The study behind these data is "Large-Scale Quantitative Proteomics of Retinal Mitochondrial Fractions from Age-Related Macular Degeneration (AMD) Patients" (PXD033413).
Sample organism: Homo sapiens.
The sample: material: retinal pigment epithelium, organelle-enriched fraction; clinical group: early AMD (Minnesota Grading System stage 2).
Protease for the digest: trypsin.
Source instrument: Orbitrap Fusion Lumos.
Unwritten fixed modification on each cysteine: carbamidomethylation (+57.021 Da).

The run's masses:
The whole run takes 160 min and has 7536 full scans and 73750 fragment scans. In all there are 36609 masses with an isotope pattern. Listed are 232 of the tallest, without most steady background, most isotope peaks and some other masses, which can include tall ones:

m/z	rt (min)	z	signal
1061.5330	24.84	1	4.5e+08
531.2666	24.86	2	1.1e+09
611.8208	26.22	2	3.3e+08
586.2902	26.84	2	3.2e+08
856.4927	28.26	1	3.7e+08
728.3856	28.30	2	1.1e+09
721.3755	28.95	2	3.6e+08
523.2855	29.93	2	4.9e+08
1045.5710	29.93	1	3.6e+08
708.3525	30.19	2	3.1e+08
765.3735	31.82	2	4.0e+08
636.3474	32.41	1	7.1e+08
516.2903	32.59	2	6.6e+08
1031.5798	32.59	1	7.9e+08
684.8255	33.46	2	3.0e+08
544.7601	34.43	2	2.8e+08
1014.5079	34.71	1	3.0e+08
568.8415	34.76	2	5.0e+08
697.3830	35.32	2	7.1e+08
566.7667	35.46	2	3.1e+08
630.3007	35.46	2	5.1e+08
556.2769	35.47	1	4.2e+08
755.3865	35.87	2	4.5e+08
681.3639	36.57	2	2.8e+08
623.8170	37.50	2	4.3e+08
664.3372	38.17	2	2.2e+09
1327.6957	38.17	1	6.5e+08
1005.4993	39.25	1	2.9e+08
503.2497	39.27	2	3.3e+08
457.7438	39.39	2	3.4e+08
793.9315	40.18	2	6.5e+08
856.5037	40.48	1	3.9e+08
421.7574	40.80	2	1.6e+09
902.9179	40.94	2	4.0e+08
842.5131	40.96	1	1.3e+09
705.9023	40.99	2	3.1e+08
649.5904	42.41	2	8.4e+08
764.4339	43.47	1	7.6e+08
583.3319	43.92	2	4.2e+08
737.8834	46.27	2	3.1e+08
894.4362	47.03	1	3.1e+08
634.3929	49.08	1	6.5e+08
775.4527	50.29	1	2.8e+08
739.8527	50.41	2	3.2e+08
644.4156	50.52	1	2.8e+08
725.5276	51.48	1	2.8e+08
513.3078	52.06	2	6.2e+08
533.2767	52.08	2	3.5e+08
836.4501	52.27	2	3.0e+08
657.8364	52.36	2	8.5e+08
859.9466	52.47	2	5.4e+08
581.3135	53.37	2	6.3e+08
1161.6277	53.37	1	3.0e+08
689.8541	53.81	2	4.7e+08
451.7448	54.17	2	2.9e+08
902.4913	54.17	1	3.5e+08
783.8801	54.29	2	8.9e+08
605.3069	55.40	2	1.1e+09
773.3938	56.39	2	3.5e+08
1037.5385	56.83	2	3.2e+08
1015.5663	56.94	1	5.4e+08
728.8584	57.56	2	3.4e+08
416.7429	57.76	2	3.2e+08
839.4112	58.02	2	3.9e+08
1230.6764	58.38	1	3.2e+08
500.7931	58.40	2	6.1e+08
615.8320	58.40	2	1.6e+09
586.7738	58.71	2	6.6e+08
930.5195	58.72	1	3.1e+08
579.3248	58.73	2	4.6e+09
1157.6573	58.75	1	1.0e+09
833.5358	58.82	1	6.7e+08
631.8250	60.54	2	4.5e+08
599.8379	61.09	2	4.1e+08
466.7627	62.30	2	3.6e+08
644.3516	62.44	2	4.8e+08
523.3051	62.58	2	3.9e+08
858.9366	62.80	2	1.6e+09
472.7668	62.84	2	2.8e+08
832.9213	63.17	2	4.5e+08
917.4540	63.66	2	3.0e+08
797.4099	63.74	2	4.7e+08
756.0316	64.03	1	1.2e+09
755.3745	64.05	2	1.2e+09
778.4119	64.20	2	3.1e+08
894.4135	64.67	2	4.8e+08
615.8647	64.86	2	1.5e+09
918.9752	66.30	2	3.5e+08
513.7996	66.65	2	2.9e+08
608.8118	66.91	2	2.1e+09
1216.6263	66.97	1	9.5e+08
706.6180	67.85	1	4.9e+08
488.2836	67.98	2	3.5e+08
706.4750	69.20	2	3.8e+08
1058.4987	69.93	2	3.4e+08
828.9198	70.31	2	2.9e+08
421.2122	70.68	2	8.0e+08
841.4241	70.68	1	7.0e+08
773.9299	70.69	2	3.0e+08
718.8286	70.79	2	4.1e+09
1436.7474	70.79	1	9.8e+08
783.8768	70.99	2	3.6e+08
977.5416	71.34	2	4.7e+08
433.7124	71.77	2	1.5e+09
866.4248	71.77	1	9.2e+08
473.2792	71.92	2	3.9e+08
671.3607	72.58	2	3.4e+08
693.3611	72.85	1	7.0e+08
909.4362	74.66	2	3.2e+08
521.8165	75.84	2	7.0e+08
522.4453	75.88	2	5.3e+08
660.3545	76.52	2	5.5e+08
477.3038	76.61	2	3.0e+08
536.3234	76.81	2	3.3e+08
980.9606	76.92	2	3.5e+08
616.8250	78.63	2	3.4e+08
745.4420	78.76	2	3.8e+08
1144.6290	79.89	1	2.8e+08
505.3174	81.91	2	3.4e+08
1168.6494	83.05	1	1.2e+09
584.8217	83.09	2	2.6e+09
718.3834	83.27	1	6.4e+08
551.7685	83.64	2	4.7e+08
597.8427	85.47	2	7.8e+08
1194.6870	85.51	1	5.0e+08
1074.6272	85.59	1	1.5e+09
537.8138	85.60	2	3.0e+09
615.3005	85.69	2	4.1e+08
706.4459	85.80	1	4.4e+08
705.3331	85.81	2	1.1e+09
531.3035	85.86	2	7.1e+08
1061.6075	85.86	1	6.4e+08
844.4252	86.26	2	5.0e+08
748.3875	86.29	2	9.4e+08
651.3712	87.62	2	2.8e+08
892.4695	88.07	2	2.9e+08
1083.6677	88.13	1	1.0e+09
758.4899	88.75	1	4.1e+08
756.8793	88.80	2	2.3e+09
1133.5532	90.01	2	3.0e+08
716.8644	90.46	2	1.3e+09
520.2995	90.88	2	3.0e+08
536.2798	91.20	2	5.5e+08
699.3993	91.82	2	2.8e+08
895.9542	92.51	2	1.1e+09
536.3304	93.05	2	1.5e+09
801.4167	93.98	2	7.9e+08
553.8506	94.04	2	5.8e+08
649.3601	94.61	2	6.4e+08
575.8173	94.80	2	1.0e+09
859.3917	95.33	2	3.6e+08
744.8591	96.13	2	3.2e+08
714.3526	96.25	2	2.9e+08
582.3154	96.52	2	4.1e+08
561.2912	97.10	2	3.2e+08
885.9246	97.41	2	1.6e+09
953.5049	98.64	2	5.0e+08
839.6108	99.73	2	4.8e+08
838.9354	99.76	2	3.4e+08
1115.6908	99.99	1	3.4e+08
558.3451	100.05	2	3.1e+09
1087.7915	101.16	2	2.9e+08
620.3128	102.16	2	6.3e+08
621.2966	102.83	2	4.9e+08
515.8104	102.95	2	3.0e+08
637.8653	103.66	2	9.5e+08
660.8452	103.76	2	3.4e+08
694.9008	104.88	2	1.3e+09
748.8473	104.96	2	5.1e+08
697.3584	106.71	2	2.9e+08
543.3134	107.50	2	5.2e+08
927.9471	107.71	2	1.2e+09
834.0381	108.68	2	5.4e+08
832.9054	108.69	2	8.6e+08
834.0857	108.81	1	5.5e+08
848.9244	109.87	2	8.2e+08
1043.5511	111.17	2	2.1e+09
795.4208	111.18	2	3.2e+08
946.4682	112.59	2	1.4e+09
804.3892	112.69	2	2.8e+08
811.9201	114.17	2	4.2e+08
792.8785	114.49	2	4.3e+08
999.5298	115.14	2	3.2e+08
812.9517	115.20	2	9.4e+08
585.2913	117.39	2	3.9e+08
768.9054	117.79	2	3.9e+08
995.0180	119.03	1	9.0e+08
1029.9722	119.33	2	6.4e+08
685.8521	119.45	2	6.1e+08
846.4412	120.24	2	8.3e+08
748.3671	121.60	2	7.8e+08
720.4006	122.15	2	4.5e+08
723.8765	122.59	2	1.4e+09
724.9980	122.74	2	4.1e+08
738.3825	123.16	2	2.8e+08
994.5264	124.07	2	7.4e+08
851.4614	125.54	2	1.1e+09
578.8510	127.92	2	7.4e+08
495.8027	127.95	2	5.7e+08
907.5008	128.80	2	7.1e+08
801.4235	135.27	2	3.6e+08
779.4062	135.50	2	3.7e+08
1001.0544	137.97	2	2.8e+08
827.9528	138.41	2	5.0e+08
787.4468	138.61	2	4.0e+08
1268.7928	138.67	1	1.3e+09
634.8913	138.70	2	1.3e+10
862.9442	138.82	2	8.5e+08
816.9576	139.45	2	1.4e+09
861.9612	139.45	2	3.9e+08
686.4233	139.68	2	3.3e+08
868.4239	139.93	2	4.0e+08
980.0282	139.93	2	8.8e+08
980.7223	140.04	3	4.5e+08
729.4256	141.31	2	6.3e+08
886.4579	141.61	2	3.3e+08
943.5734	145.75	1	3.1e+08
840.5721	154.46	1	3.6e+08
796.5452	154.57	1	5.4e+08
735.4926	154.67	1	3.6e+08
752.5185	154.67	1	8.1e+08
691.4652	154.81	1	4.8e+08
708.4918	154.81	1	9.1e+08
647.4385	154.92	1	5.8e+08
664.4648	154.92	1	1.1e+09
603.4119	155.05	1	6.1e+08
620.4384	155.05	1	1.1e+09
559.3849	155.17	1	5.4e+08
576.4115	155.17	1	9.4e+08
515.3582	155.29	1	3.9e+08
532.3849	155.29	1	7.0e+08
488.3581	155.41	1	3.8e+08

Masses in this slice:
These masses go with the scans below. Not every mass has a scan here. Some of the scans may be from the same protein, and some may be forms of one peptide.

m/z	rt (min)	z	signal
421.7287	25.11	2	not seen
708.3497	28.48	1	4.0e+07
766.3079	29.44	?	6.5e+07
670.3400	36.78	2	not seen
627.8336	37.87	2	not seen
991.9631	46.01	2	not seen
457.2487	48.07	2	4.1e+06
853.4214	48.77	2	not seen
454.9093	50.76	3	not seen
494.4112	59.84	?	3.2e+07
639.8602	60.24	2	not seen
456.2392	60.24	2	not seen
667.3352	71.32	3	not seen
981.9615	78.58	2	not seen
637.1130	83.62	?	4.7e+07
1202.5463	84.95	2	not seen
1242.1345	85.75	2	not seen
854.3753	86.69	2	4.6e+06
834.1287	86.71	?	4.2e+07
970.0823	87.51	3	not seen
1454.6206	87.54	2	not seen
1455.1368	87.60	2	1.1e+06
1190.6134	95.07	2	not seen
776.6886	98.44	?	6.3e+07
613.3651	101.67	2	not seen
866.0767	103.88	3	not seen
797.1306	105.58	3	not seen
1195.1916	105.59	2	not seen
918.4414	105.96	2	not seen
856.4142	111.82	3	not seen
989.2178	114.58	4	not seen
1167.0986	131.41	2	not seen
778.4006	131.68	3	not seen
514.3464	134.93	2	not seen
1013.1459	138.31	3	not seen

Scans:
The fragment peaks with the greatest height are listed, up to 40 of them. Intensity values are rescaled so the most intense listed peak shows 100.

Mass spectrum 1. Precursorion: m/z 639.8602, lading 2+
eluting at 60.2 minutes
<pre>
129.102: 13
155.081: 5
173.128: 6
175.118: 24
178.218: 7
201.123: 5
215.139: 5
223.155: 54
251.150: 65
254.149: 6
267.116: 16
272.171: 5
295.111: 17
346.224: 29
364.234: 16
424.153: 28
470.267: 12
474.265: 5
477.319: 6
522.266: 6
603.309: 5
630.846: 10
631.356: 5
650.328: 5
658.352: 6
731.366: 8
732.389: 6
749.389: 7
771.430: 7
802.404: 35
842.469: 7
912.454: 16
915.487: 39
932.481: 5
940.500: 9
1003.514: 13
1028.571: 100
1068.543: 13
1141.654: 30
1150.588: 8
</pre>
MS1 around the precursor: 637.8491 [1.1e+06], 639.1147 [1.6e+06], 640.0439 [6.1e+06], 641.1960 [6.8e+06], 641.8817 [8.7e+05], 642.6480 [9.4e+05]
Ion assignments: 175.118 is y1+, 223.155 is a2+, 251.150 is b2+, 346.224 is b3-H2O+, 364.234 is b3+, 474.265 is y4+, 477.319 is b4+, 603.309 is y5+, 731.366 is y6+, 802.404 is y7+, 915.487 is y8+, 1028.571 is y9+, 1141.654 is y10+
Top candidate: HLLIAQELADR
Est. probability: 99%
From: G-protein-signaling modulator 1 (GPSM1, Q86YR5)

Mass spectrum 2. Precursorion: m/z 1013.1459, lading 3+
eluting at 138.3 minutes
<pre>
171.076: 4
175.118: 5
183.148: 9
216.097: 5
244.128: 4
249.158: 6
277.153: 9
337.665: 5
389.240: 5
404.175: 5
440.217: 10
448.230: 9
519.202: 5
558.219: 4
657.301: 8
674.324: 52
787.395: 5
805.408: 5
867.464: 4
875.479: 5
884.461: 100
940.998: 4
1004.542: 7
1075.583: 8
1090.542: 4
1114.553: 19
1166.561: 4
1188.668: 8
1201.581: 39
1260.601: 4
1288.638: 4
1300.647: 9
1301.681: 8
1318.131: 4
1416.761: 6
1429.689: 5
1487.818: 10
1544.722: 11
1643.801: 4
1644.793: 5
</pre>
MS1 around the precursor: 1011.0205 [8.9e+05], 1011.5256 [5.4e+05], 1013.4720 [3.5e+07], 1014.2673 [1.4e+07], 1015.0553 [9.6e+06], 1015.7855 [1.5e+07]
Ion assignments: 171.076 is b2-H2O+, 175.118 is y1+, 216.097 is int(NT), 244.128 is int(DK), 337.665 is y5++, 404.175 is b4+, 448.230 is y3+, 519.202 is b5+, 558.219 is b6-H2O+, 657.301 is y5-NH3+, 674.324 is y5+, 884.461 is y7+, 1114.553 is y9+, 1166.561 is y20-NH3++, 1201.581 is y10+, 1300.647 is y11+, 1429.689 is y12+, 1544.722 is y13+, 1643.801 is y14+, 1644.793 is y14+ 13C
Top candidate: TSNTDGIDSFLDKVDEVSTEPIPESWR
Est. probability: 99%
From: Long-chain fatty acid transport protein 2 (SLC27A2, O14975)

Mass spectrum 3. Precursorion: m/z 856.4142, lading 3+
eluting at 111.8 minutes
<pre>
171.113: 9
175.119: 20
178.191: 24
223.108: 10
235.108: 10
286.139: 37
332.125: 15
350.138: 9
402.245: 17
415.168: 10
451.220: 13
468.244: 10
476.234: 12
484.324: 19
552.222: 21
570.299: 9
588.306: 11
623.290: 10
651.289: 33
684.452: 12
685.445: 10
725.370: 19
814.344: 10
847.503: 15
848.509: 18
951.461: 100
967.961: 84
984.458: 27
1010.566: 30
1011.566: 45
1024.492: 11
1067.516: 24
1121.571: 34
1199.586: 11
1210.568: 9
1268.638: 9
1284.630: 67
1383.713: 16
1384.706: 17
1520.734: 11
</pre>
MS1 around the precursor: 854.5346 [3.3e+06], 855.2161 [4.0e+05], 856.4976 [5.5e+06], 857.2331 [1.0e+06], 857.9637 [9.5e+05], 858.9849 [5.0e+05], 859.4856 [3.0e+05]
Ion assignments: 171.113 is b2+, 175.119 is y1+, 235.108 is int(FS), 286.139 is b3+, 402.245 is y3+, 476.234 is y8++, 552.222 is int(PGMEH), 570.299 is y5-H2O+, 588.306 is y5+, 651.289 is int(PGMEHV), 725.370 is y6+, 951.461 is y8+, 967.961 is y17++, 1024.492 is y18++, 1121.571 is y10+, 1284.630 is y11+, 1383.713 is y12+, 1384.706 is y12+ 13C
Top candidate: GLDFSLPGMEHVYGIPEHADNLR
Est. probability: 99%
From: Neutral alpha-glucosidase AB (GANAB, Q14697)

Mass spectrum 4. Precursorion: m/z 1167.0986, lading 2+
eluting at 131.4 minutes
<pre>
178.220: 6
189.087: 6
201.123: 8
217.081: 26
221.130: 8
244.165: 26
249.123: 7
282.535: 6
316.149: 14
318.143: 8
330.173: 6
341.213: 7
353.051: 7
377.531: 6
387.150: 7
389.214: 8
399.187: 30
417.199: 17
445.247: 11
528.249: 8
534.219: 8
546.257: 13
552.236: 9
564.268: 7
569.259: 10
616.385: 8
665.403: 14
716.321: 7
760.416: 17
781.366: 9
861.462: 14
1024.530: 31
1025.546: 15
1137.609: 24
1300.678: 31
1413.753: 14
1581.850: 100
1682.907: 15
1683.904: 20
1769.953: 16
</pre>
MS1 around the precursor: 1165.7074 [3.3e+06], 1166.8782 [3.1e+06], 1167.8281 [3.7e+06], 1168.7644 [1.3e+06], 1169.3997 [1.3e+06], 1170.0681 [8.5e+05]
Ion assignments: 189.087 is a2+, 201.123 is int(VT), 217.081 is b2+, 221.130 is int(TF-CO), 244.165 is y2+, 249.123 is int(TF), 316.149 is b3+, 399.187 is b4-H2O+, 417.199 is b4+, 445.247 is int(PALY), 546.257 is b5-H2O+, 564.268 is b5+, 760.416 is y8+, 861.462 is y9+, 1024.530 is y10+, 1137.609 is y11+, 1300.678 is y12+, 1413.753 is y13+, 1581.850 is y15+, 1682.907 is y16+, 1683.904 is y16+ 13C, 1769.953 is y17+
Top candidate: SEVTFSTPALYIYTSGTTGLPK
Est. probability: 99%
From: Long-chain fatty acid transport protein 2 (SLC27A2, O14975)

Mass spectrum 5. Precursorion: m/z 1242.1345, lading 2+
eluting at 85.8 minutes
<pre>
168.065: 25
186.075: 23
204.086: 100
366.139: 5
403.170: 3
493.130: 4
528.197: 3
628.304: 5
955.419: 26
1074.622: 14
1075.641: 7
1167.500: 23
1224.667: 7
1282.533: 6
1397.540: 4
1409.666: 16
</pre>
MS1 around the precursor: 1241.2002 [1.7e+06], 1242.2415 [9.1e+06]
Ion assignments: 1074.622 is y9+, 1409.666 is b12+
Top candidate: QKGAKQTFEEMMNYIPDLLVK
Est. probability: 60%
From: Sorting nexin-14 (SNX14, Q9Y5W7), if the peptide is right

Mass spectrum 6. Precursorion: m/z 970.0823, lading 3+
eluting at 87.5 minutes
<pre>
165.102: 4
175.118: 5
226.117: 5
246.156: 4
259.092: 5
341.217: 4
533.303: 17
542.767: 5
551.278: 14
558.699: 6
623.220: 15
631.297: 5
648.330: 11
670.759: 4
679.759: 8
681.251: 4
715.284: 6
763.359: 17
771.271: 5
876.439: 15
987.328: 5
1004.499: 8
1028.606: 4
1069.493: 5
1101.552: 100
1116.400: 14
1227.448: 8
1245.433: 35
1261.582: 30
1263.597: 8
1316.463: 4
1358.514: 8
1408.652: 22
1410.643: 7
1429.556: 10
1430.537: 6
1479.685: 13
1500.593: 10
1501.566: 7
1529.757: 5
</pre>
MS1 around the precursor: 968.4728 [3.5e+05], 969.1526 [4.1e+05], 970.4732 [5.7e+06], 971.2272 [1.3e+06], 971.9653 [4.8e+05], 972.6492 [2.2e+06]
Ion assignments: 175.118 is y1+, 226.117 is int(PQ), 246.156 is y2+, 259.092 is int(EE), 533.303 is y5+, 542.767 is y10-NH3++, 551.278 is y10++, 558.699 is b10++, 623.220 is b11++, 631.297 is y11++, 648.330 is y6+, 670.759 is b12-H2O++, 679.759 is b12++, 715.284 is b13++, 763.359 is y7+, 771.271 is b7+, 876.439 is y8+, 1004.499 is y9+, 1069.493 is y19++, 1101.552 is y10+, 1116.400 is b10+, 1245.433 is b11+, 1261.582 is y11+, 1358.514 is b12+, 1408.652 is y12+, 1429.556 is b13+, 1479.685 is y13+, 1500.593 is b14+
Top candidate: AMDNHSDSEEELAAFCPQLDDSTVAR
Est. probability: 99%
From: Reticulophagy regulator 3 (RETREG3, Q86VR2)

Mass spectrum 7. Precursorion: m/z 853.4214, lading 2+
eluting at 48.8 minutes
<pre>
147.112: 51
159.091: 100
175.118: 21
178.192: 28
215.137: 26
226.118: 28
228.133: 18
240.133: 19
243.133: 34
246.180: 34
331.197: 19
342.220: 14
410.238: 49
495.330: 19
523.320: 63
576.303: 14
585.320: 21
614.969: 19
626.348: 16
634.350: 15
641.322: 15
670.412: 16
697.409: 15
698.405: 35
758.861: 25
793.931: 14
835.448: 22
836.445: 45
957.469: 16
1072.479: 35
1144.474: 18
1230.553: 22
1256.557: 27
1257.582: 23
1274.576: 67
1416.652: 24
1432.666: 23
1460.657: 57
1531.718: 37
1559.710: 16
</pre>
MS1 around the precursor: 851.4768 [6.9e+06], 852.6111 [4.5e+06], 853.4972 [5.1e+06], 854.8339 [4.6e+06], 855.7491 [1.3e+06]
Ion assignments: 147.112 is y1+, 159.091 is immonium W, 215.137 is a2+, 243.133 is b2+, 246.180 is y2+, 634.350 is y5+, 1072.479 is b9+, 1256.557 is b11-H2O+, 1274.576 is b11+, 1432.666 is a12+, 1460.657 is b12+, 1559.710 is b13+
Top candidate: ELIENSRDDTTWVK
Est. probability: 90%
From: Microtubule-actin cross-linking factor 1, isoforms 1/2/3/4/5 (MACF1, Q9UPN3)

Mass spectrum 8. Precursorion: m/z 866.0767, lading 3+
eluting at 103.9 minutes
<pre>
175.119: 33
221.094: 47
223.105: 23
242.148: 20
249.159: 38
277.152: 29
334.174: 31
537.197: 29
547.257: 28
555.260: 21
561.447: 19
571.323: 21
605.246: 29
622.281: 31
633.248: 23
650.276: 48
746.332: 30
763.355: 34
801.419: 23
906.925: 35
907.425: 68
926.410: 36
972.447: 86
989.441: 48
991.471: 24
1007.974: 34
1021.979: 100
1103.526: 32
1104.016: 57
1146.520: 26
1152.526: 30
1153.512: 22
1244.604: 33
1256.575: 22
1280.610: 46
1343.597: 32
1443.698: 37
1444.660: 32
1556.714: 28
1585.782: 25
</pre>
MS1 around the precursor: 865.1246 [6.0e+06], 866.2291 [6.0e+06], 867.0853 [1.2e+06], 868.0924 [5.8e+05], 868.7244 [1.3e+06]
Ion assignments: 221.094 is y2+, 223.105 is a2+, 242.148 is int(LGA), 334.174 is int(YLG), 537.197 is b5+, 547.257 is int(PPGHSA), 622.281 is a6+, 633.248 is b6-NH3+, 650.276 is b6+, 746.332 is b7-NH3+, 763.355 is b7+, 906.925 is b17++, 907.425 is b17++ 13C, 926.410 is b8+, 972.447 is b18++, 1021.979 is b19++, 1103.526 is b20++
Top candidate: YSGDNIIYKPPGHSAPDMVYLGAM
Est. probability: 90%
From: Endoplasmic reticulum resident protein 44 (ERP44, Q9BS26)

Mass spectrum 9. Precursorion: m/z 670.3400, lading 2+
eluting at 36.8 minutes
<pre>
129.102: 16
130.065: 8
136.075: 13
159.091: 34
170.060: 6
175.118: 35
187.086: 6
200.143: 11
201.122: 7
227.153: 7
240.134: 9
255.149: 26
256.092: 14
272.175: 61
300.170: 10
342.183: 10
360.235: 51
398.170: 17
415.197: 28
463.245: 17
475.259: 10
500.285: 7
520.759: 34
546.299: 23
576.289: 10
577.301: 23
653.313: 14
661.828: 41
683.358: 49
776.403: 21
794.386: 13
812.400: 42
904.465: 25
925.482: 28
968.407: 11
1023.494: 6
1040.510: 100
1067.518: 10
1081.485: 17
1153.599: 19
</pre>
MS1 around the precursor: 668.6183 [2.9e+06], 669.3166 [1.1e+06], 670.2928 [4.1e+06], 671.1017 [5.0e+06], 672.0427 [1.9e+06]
Ion assignments: 159.091 is immonium W, 175.118 is y1+, 272.175 is a2+, 300.170 is b2+, 342.183 is y6++, 360.235 is y3+, 415.197 is b3+, 463.245 is y8++, 475.259 is y4+, 520.759 is y9++, 546.299 is y5+, 577.301 is y10++, 661.828 is parent-NH3++, 683.358 is y6+, 794.386 is b6+, 812.400 is y7+, 925.482 is y8+, 1040.510 is y9+, 1153.599 is y10+
Top candidate: WLDIEHADGKR
Est. probability: 99%
From: Neutral alpha-glucosidase AB (GANAB, Q14697)

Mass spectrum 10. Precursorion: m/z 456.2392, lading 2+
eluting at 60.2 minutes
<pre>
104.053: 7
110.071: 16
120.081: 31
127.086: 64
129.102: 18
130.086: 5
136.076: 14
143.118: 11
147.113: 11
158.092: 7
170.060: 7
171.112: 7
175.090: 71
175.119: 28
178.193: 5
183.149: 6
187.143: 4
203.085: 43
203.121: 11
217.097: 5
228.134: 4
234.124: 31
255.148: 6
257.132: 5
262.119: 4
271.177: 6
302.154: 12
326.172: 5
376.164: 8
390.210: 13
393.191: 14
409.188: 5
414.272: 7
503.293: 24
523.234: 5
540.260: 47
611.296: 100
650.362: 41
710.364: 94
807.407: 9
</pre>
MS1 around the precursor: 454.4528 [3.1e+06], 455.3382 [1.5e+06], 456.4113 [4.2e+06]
Ion assignments: 120.081 is immonium F, 158.092 is y1-NH3+, 175.119 is y1+, 234.124 is a2+, 262.119 is b2+, 390.210 is y3+, 409.188 is b3+, 503.293 is y4+, 650.362 is y5+
Top candidate: NFFLTNR
Est. probability: 60%
Likely also present: AMVAFSMR, 2+, precursor 456.72. Ions: 203.085 is b2+, 302.154 is b3+, 393.191 is y3+, 540.260 is y4+, 611.296 is y5+, 710.364 is y6+

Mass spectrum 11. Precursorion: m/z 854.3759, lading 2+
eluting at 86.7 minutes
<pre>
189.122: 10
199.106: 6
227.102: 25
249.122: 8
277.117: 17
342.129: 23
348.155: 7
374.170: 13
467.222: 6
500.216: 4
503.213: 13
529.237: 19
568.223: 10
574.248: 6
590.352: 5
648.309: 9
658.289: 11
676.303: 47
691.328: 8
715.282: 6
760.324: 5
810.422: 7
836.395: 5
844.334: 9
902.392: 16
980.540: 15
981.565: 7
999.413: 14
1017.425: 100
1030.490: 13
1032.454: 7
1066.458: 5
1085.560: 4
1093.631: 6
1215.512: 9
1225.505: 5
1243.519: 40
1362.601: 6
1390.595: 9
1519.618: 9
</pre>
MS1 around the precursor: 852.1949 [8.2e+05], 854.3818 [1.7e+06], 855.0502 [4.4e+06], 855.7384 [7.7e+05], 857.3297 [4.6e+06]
Ion assignments: 189.122 is y2+, 199.106 is int(PE-CO), 227.102 is int(PE), 249.122 is int(EF-CO), 277.117 is int(EF), 342.129 is int(PED), 348.155 is int(FEA), 374.170 is int(EFP), 500.216 is b8-H2O++, 503.213 is int(EFPE), 529.237 is b4+, 568.223 is int(PEDPE), 574.248 is int(PEFEA), 648.309 is a5+, 658.289 is b5-H2O+, 676.303 is b5+, 691.328 is y6+, 760.324 is b12++, 902.392 is b7+, 999.413 is b8-H2O+, 1017.425 is b8+, 1032.454 is y9+, 1225.505 is b10-H2O+, 1243.519 is b10+, 1362.601 is a11+, 1390.595 is b11+, 1519.618 is b12+
Top candidate: ERNEFPEDPEFEAV
Est. probability: 99%
From: Phosphatidylinositol 4-kinase type 2-alpha (PI4K2A, Q9BTU6)

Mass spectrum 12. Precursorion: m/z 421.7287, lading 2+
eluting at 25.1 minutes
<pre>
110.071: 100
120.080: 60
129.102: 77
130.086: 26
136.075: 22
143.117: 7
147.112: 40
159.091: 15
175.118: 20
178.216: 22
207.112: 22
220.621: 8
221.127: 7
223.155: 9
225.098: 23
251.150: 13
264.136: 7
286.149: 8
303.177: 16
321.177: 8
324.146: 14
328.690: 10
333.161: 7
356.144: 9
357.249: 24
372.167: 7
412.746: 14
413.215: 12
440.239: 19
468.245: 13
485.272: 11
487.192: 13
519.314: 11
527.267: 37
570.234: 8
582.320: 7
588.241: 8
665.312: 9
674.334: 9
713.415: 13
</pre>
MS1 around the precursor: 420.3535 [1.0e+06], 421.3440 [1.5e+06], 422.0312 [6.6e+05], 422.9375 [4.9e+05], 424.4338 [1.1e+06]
Ion assignments: 110.071 is immonium H, 129.102 is y1-H2O+, 130.086 is y1-NH3+, 147.112 is y1+, 159.091 is immonium W, 321.177 is y3+, 324.146 is b2+, 328.690 is y6++, 413.215 is parent-NH3++, 519.314 is y5+
Top candidate: WHVVSSK
Est. probability: 95%
From: Microtubule-actin cross-linking factor 1, isoforms 1/2/3/4/5 (MACF1, Q9UPN3)

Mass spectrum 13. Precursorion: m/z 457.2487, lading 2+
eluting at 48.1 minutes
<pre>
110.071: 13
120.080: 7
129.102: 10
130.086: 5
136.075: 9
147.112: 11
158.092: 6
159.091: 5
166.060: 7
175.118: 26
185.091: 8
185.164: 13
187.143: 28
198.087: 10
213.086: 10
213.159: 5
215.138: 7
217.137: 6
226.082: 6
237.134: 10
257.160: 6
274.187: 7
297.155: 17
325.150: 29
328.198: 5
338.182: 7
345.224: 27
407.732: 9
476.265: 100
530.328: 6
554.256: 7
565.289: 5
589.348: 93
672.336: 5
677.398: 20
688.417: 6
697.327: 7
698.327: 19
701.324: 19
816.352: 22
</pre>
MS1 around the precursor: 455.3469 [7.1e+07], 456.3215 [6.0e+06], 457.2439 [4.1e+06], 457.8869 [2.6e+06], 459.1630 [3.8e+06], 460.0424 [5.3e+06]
Ion assignments: 158.092 is y1-NH3+, 175.118 is y1+, 185.164 is int(VL-CO), 198.087 is a2+, 213.159 is int(VL), 226.082 is b2+, 297.155 is a3+, 325.150 is b3+, 476.265 is y4+, 589.348 is y5+, 688.417 is y6+
Top candidate: (-17.03)-QNVLIMGR
Est. probability: 40%
Other possibilities: (-17.03)-QNLVIMGR (30%)

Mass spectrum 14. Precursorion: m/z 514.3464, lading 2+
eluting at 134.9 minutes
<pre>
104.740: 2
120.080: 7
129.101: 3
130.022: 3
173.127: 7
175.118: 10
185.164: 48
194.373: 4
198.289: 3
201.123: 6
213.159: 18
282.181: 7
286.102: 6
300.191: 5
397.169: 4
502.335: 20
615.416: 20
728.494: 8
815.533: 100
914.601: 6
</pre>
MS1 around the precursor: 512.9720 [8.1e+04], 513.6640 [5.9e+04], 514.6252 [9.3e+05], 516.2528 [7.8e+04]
Ion assignments: 173.127 is int(SL-CO), 175.118 is y1+, 185.164 is a2+, 201.123 is int(SL), 213.159 is b2+, 282.181 is b3-H2O+, 300.191 is b3+, 502.335 is y4+, 615.416 is y5+, 728.494 is y6+, 815.533 is y7+, 914.601 is y8+
Top candidate: LVSLITLLR
Est. probability: 99%
From: Sorting nexin-14 (SNX14, Q9Y5W7)

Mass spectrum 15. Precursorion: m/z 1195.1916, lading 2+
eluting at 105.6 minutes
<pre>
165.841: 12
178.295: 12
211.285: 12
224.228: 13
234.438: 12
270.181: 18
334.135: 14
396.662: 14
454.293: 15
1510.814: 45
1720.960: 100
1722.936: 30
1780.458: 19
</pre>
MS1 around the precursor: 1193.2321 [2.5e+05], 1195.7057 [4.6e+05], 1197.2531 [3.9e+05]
Ion assignments: 270.181 is b3+, 454.293 is b5+, 1510.814 is y14+, 1720.960 is y16+
Top candidate: VVALASKPLPTVPSLEAAQQLTR
Est. probability: 60%
From: Polyamine-transporting ATPase 13A2 (ATP13A2, Q9NQ11), if the peptide is right

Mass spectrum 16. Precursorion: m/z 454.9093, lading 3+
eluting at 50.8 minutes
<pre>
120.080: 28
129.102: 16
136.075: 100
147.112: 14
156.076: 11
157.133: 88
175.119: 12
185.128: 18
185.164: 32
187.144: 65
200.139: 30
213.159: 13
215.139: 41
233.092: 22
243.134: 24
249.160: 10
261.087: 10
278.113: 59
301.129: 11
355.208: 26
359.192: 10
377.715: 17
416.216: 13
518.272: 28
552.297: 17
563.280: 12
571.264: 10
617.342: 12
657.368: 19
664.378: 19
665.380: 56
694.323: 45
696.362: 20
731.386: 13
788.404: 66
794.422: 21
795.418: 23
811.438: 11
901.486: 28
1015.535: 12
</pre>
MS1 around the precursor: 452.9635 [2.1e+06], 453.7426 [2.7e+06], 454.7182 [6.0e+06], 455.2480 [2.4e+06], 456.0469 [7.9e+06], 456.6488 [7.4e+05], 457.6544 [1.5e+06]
Ion assignments: 129.102 is y1-H2O+, 136.075 is immonium Y, 147.112 is y1+, 157.133 is a2+, 185.128 is b2+, 200.139 is y2-H2O+, 355.208 is y3+, 518.272 is y4+, 617.342 is y5+, 731.386 is y6+, 788.404 is y7+, 901.486 is y8+, 1015.535 is y9+
Top candidate: ALYNIGNVYHAK
Est. probability: 90%
Other possibilities: ALYNLGNVYHAK (5%)
From: G-protein-signaling modulator 1 (GPSM1, Q86YR5) (or a close relative)

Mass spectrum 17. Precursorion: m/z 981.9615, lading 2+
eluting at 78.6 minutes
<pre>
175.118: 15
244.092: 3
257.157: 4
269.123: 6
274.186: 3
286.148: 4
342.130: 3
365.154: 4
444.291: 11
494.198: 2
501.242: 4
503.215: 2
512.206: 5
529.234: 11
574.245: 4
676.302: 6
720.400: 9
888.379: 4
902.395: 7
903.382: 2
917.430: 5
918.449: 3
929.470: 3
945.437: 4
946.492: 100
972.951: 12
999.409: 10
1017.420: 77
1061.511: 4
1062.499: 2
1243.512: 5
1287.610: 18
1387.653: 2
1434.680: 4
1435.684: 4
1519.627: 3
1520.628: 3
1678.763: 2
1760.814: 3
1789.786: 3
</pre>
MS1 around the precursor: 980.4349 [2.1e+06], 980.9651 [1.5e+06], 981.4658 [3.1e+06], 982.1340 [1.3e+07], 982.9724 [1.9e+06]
Compared with scan 11, the neutral mass is about 255.17 Da heavier. The peaks in common include that scan's b4+, b5+, b7+, b8+, b10+ and b12+. Shifted by that mass: that scan's y2+ to 444.291 (y4+ here), y6+ to 946.492 (y8+ here), y9+ to 1287.610 (y11+ here).
Ion assignments: 175.118 is y1+, 244.092 is int(NE), 257.157 is y2-NH3+, 269.123 is b2-NH3+, 274.186 is y2+, 286.148 is b2+, 342.130 is int(PED), 444.291 is y4+, 501.242 is a4+, 512.206 is b4-NH3+, 529.234 is b4+, 574.245 is int(PEFEA), 676.302 is b5+, 720.400 is y6+, 902.395 is b7+, 917.430 is y15++, 929.470 is y8-NH3+, 946.492 is y8+, 972.951 is parent-H2O++, 999.409 is b8-H2O+, 1017.420 is b8+, 1061.511 is y9+, 1243.512 is b10+, 1287.610 is y11+, 1434.680 is y12+, 1435.684 is y12+ 13C, 1519.627 is b12+, 1520.628 is b12+ 13C
Top candidate: ERNEFPEDPEFEAVVR
Est. probability: 99%
From: Phosphatidylinositol 4-kinase type 2-alpha (PI4K2A, Q9BTU6)

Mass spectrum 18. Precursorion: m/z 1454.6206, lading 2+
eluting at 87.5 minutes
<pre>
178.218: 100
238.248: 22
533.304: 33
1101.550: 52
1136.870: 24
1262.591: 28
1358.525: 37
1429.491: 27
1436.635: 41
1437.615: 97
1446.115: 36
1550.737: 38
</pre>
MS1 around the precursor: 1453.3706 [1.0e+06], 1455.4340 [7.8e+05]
The same neutral mass as scan 6, at another charge and at about the same time. The peaks in common include that scan's b12+, y5+ and y10+.
Ion assignments: 533.304 is y5+, 1101.550 is y10+, 1358.525 is b12+, 1446.115 is parent-NH3++, 1550.737 is y14+
Top candidate: AMDNHSDSEEELAAFCPQLDDSTVAR
Est. probability: 60%
From: Reticulophagy regulator 3 (RETREG3, Q86VR2), if the peptide is right

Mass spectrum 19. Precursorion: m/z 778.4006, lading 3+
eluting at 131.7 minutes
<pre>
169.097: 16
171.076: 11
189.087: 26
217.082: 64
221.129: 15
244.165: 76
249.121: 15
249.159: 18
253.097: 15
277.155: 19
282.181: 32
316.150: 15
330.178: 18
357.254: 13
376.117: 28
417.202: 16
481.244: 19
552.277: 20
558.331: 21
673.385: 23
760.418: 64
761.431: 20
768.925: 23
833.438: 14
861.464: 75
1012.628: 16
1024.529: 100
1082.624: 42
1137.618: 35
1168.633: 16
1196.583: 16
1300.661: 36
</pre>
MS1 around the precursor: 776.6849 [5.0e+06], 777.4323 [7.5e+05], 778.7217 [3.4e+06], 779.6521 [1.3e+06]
Same neutral mass as scan 4, in a different charge state and at about the same time. The peaks in common include scan 4's b3+, b4+, y2+, y8+, y9+, y10+, y11+ and y12+.
Ion assignments: 169.097 is int(PA), 189.087 is a2+, 217.082 is b2+, 221.129 is int(TF-CO), 244.165 is y2+, 249.121 is int(TF), 249.159 is y5-H2O++, 277.155 is int(LY), 282.181 is int(PAL), 316.150 is b3+, 357.254 is y3+, 417.202 is b4+, 558.331 is int(PALYI), 673.385 is y7+, 760.418 is y8+, 833.438 is y16-NH3++, 861.464 is y9+, 1024.529 is y10+, 1137.618 is y11+, 1196.583 is b11+, 1300.661 is y12+
Top candidate: SEVTFSTPALYIYTSGTTGLPK
Est. probability: 99%
From: Long-chain fatty acid transport protein 2 (SLC27A2, O14975)

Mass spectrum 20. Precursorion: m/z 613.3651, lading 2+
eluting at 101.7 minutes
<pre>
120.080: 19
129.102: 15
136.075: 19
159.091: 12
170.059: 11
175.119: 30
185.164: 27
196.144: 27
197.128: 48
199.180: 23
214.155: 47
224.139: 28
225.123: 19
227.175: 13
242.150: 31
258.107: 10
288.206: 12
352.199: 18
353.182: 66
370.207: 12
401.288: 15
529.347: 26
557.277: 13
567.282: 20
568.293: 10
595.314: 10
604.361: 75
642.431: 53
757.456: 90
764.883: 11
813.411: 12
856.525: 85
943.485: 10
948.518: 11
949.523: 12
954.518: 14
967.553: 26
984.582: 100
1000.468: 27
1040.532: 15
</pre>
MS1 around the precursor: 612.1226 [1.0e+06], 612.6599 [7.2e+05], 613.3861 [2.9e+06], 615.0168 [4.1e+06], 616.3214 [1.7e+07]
Ion assignments: 175.119 is y1+, 199.180 is int(IL-CO), 214.155 is a2+, 224.139 is b2-H2O+, 225.123 is b2-NH3+, 227.175 is int(IL), 242.150 is b2+, 288.206 is y2+, 352.199 is b3-H2O+, 353.182 is b3-NH3+, 370.207 is b3+, 401.288 is y3+, 529.347 is y4+, 567.282 is b5-NH3+, 604.361 is parent-H2O++, 642.431 is y5+, 757.456 is y6+, 856.525 is y7+, 967.553 is y8-NH3+, 984.582 is y8+
Top candidate: QLQVDLQILR
Est. probability: 99%
From: Microtubule-actin cross-linking factor 1, isoforms 1/2/3/4/5 (MACF1, Q9UPN3)

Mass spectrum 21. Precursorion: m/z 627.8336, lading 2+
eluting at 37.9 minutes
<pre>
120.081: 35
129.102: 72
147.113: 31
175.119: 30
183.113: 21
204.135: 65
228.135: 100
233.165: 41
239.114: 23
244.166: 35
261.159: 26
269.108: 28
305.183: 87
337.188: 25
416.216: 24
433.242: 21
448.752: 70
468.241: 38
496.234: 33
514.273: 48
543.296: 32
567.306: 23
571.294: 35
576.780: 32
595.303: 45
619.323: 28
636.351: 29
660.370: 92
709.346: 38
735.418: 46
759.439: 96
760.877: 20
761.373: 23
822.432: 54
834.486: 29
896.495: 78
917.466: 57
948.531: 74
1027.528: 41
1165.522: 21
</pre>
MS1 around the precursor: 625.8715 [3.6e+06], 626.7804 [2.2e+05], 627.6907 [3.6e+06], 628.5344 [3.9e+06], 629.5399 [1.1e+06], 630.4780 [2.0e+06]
Ion assignments: 129.102 is y1-H2O+, 147.113 is y1+, 204.135 is y2+, 228.135 is b2+, 269.108 is int(MH), 305.183 is y3+, 416.216 is y4-NH3+, 433.242 is y4+, 448.752 is y8++, 468.241 is a4+, 496.234 is b4+, 514.273 is y9++, 567.306 is a5+, 571.294 is y10++, 595.303 is b5+, 619.323 is parent-NH3++, 660.370 is y6+, 709.346 is b6+, 759.439 is y7+, 822.432 is b7+, 896.495 is y8+, 1027.528 is y9+
Top candidate: LNMHVNIQTGK
Est. probability: 99%
From: Amyloid beta precursor like protein 2 (APLP2, Q06481)

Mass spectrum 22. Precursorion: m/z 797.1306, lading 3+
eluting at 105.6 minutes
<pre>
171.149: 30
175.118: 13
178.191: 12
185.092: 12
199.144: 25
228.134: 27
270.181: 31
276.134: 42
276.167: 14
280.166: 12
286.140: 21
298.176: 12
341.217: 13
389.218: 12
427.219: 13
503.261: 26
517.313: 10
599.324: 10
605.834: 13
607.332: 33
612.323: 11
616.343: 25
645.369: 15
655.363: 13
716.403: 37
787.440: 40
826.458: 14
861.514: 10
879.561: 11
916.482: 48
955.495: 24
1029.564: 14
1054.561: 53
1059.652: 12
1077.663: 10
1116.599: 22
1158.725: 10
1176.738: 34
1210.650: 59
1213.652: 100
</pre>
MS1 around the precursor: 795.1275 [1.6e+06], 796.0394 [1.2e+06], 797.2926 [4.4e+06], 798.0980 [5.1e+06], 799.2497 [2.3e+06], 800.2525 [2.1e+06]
Ion assignments: 171.149 is a2+, 175.118 is y1+, 185.092 is int(PS), 199.144 is b2+, 270.181 is b3+, 276.167 is y2+, 280.166 is int(PTV-H2O), 298.176 is int(PTV), 427.219 is int(PSLE), 517.313 is y4+, 607.332 is y11++, 645.369 is y5+, 716.403 is y6+, 787.440 is y7+, 879.561 is b9+, 916.482 is y8+, 1029.564 is y9+, 1059.652 is b11-H2O+, 1077.663 is b11+, 1116.599 is y10+, 1158.725 is b12-H2O+, 1176.738 is b12+, 1213.652 is y11+
Top candidate: VVALASKPLPTVPSLEAAQQLTR
Est. probability: 98%
From: Polyamine-transporting ATPase 13A2 (ATP13A2, Q9NQ11)
Likely also present: GDLVGVVETLTHQAR, 2+, precursor 797.93. Ions: 286.140 is b3+, 612.323 is y5+, 955.495 is y8+, 1054.561 is y9+, 1210.650 is y11+

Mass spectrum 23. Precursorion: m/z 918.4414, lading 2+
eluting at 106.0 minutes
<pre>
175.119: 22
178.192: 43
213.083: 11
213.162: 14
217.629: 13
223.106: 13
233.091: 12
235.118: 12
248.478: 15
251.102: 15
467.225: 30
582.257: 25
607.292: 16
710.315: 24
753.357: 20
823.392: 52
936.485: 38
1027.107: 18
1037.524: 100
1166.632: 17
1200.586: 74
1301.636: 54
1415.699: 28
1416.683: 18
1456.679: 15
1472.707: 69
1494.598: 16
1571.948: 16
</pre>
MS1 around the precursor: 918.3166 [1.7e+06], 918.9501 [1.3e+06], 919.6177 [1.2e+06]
Ion assignments: 175.119 is y1+, 223.106 is a2+, 233.091 is b2-H2O+, 251.102 is b2+, 467.225 is y3+, 582.257 is y4+, 710.315 is y5+, 823.392 is y6+, 936.485 is y7+, 1037.524 is y8+, 1200.586 is y9+, 1301.636 is y10+, 1472.707 is y12+
Top candidate: YSLGNTYTLLQDYER
Est. probability: 99%
From: G-protein-signaling modulator 1 (GPSM1, Q86YR5)

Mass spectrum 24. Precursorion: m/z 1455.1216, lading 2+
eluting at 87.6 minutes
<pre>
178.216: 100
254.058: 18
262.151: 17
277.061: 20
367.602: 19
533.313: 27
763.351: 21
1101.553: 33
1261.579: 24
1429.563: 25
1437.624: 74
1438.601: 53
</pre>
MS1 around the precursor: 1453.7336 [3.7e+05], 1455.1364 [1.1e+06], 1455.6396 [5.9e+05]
Ion assignments: 533.313 is y5+, 763.351 is y7+, 1101.553 is y10+, 1261.579 is y11+, 1429.563 is b13+
Top candidate: AMDNHSDSEEELAAFCPQLDDSTVAR via the M+1 peak
Est. probability: 60%
From: Reticulophagy regulator 3 (RETREG3, Q86VR2), if the peptide is right

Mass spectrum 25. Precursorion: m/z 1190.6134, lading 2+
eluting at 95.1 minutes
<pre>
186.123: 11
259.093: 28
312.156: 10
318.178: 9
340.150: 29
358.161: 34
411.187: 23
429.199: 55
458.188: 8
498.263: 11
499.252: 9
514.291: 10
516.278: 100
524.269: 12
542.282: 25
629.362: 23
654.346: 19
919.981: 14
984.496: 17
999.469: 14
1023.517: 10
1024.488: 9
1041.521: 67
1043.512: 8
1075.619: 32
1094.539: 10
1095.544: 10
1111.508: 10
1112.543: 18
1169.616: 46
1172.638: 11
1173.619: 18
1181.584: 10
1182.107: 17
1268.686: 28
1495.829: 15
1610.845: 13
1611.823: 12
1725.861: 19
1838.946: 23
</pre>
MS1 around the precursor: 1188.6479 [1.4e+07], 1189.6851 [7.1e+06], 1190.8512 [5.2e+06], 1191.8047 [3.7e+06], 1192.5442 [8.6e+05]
Ion assignments: 186.123 is int(KG), 259.093 is b2+, 318.178 is y3+, 340.150 is b3-H2O+, 358.161 is b3+, 411.187 is b4-H2O+, 429.199 is b4+, 458.188 is int(LDDN), 498.263 is y5-H2O+, 499.252 is y5-NH3+, 514.291 is a5+, 516.278 is y5+, 524.269 is b5-H2O+, 542.282 is b5+, 629.362 is y6+, 919.981 is y17++, 984.496 is y9+, 999.469 is b9+, 1023.517 is y10-H2O+, 1024.488 is y10-NH3+, 1041.521 is y10+, 1094.539 is b10-H2O+, 1095.544 is b10-H2O+ 13C, 1112.543 is b10+, 1169.616 is y11+, 1182.107 is parent-NH3++, 1268.686 is y12+, 1610.845 is y15+, 1725.861 is y16+, 1838.946 is y17+
Top candidate: EEVAILDDNLVKGPEELPTGNK
Est. probability: 99%
From: Sodium/iodide cotransporter (SLC5A5, Q92911)

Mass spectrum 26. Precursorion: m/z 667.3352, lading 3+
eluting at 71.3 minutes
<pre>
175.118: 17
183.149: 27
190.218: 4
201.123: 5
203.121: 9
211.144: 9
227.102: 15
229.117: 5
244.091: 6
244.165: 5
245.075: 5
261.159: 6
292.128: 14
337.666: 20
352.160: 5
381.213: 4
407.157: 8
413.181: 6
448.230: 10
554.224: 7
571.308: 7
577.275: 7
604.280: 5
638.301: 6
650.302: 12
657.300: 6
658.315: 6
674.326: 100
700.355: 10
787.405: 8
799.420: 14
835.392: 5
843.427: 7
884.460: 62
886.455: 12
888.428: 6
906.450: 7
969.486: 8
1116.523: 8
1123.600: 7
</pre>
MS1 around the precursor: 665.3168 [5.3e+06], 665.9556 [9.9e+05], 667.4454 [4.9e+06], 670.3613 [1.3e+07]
Relative to scan 2, this peptide measures about 1037.43 Da lighter. The peaks in common include scan 2's y1+, y3+, y5+, y5++ and y7+.
Ion assignments: 175.118 is y1+, 183.149 is int(PI-CO), 201.123 is a2+, 211.144 is int(PI), 227.102 is int(EP), 229.117 is b2+, 245.075 is int(DE), 337.666 is y5++, 448.230 is y3+, 571.308 is b5+, 577.275 is y4+, 657.300 is y5-NH3+, 674.326 is y5+, 700.355 is b6+, 787.405 is y6+, 799.420 is b7+, 884.460 is y7+, 886.455 is b8+, 969.486 is b9-H2O+, 1116.523 is b10+
Top candidate: LDKVDEVSTEPIPESWR
Est. probability: 99%
From: Long-chain fatty acid transport protein 2 (SLC27A2, O14975)

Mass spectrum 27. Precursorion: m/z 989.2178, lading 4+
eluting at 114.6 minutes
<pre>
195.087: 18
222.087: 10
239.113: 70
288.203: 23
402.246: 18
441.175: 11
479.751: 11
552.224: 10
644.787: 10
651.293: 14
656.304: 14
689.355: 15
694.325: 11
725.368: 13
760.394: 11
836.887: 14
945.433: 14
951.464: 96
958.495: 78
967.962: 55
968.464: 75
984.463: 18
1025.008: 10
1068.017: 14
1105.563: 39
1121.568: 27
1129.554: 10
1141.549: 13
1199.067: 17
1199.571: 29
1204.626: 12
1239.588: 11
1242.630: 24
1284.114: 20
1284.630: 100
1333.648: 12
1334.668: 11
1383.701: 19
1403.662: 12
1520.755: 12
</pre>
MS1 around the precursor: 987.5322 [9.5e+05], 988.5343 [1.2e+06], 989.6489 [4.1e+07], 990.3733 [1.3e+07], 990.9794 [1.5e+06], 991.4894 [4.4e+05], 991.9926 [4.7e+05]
Compared with scan 3, this peptide measures about 1386.62 Da heavier. Recurring here: that scan's y3+, y6+, y8+, y10+, y11+, y12+ and y17++.
Ion assignments: 239.113 is b2+, 288.203 is y2+, 402.246 is y3+, 441.175 is b4+, 552.224 is int(PGMEH), 644.787 is b12++, 651.293 is int(PGMEHV), 656.304 is b6+, 694.325 is b13++, 725.368 is y6+, 836.887 is b16++, 945.433 is b18-NH3++, 951.464 is y8+, 967.962 is y17++, 968.464 is y17++ 13C, 1068.017 is y19++, 1121.568 is y10+, 1141.549 is y20++, 1199.067 is y21++, 1199.571 is y21++ 13C, 1284.114 is y23++, 1284.630 is y11+, 1333.648 is y24++, 1383.701 is y12+, 1520.755 is y13+
Top candidate: THSDSKPYGPMSVGLDFSLPGMEHVYGIPEHADNLR
Est. probability: 90%
From: Neutral alpha-glucosidase AB (GANAB, Q14697)

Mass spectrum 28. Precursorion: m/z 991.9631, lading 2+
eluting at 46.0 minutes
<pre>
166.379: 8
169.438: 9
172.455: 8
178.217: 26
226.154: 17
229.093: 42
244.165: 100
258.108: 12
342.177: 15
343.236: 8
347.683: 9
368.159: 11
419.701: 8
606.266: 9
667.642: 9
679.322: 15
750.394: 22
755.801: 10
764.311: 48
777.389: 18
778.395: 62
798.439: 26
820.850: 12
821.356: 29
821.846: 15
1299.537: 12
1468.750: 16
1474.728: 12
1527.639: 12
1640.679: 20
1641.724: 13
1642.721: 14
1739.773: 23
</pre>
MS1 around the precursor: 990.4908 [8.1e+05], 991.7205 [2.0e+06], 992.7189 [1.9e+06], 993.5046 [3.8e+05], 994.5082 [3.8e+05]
Ion assignments: 226.154 is y2-H2O+, 229.093 is b2+, 244.165 is y2+, 258.108 is int(QE), 342.177 is b3+, 343.236 is y3+, 755.801 is b12-NH3++, 764.311 is b12++, 820.850 is b13++, 1527.639 is b12+, 1640.679 is b13+, 1641.724 is y13+, 1642.721 is y13+ 13C, 1739.773 is b14+
Top candidate: NNICFMSHHQEELVPK
Est. probability: 90%
From: Solute carrier family 2, facilitated glucose transporter member 12 (SLC2A12, Q8TD20)

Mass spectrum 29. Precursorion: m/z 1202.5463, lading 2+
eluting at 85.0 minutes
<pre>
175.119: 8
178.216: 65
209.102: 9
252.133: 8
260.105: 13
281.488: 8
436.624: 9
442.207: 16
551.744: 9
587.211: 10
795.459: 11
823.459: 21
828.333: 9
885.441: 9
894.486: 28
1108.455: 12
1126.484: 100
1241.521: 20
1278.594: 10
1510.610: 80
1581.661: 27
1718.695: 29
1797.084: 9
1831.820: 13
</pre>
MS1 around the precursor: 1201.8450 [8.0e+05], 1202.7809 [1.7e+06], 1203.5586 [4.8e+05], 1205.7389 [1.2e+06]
Ion assignments: 175.119 is y1+, 209.102 is int(HA), 260.105 is b2+, 442.207 is b4-H2O+, 795.459 is a7+, 823.459 is b7+, 894.486 is b8+, 1108.455 is y10-H2O+, 1126.484 is y10+, 1241.521 is y11+, 1278.594 is b12+, 1510.610 is y14+, 1581.661 is y15+, 1718.695 is y16+, 1831.820 is y17+
Top candidate: VCISILHAPGDDPMGYESSAER
Est. probability: 90%
From: Ubiquitin-conjugating enzyme E2 G2 (UBE2G2, P60604)

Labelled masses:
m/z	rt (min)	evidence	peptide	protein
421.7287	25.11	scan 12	WHVVSSK	MACF1
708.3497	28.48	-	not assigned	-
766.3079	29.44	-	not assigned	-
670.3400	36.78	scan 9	WLDIEHADGKR	GANAB
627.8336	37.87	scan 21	LNMHVNIQTGK	APLP2
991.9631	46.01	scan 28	NNICFMSHHQEELVPK	SLC2A12
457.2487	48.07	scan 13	(-17.03)-QNVLIMGR (only a guess)	-
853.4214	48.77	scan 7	ELIENSRDDTTWVK	MACF1
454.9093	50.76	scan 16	ALYNIGNVYHAK	GPSM1 (or a close relative)
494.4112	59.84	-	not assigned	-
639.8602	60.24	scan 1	HLLIAQELADR	GPSM1
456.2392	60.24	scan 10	NFFLTNR (uncertain)	-
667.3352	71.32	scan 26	LDKVDEVSTEPIPESWR	SLC27A2
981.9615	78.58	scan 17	ERNEFPEDPEFEAVVR	PI4K2A
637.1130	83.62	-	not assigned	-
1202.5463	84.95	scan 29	VCISILHAPGDDPMGYESSAER	UBE2G2
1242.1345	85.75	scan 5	QKGAKQTFEEMMNYIPDLLVK (uncertain)	SNX14, if the peptide is right
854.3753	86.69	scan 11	ERNEFPEDPEFEAV	PI4K2A
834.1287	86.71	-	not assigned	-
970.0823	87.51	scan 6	AMDNHSDSEEELAAFCPQLDDSTVAR	RETREG3
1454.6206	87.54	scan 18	AMDNHSDSEEELAAFCPQLDDSTVAR (uncertain)	RETREG3, if the peptide is right
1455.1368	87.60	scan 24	AMDNHSDSEEELAAFCPQLDDSTVAR via the M+1 peak (uncertain)	RETREG3, if the peptide is right
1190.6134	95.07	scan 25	EEVAILDDNLVKGPEELPTGNK	SLC5A5
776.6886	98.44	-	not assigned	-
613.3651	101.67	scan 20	QLQVDLQILR	MACF1
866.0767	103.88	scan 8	YSGDNIIYKPPGHSAPDMVYLGAM	ERP44
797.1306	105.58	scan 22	VVALASKPLPTVPSLEAAQQLTR	ATP13A2
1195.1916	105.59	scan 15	VVALASKPLPTVPSLEAAQQLTR (uncertain)	ATP13A2, if the peptide is right
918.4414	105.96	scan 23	YSLGNTYTLLQDYER	GPSM1
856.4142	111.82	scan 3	GLDFSLPGMEHVYGIPEHADNLR	GANAB
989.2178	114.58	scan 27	THSDSKPYGPMSVGLDFSLPGMEHVYGIPEHADNLR	GANAB
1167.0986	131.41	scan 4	SEVTFSTPALYIYTSGTTGLPK	SLC27A2
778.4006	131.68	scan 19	SEVTFSTPALYIYTSGTTGLPK	SLC27A2
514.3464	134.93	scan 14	LVSLITLLR	SNX14
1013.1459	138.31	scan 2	TSNTDGIDSFLDKVDEVSTEPIPESWR	SLC27A2

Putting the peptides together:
- Scans 1, 16 and 23: 3 peptides of G-protein-signaling modulator 1 (GPSM1, Q86YR5). These scans cover residues 148-159, 293-307 and 315-325 of its 675 residues. 1 of the peptides could also come from a close relative.
- Scans 2, 4, 19 and 26: 3 peptides of Long-chain fatty acid transport protein 2 (SLC27A2, O14975). These scans cover residues 185-233 of its 620 residues.
- Scans 3, 9 and 27: 3 peptides of Neutral alpha-glucosidase AB (GANAB, Q14697). These scans cover residues 232-267 and 427-437 of its 944 residues.
- Scans 7, 12 and 20: 3 peptides of Microtubule-actin cross-linking factor 1, isoforms 1/2/3/4/5 (MACF1, Q9UPN3). These scans cover residues 486-495, 6423-6429 and 6727-6740 of its 7388 residues.
- Scans 11 and 17: 2 peptides of Phosphatidylinositol 4-kinase type 2-alpha (PI4K2A, Q9BTU6). These scans cover residues 100-115 of its 479 residues.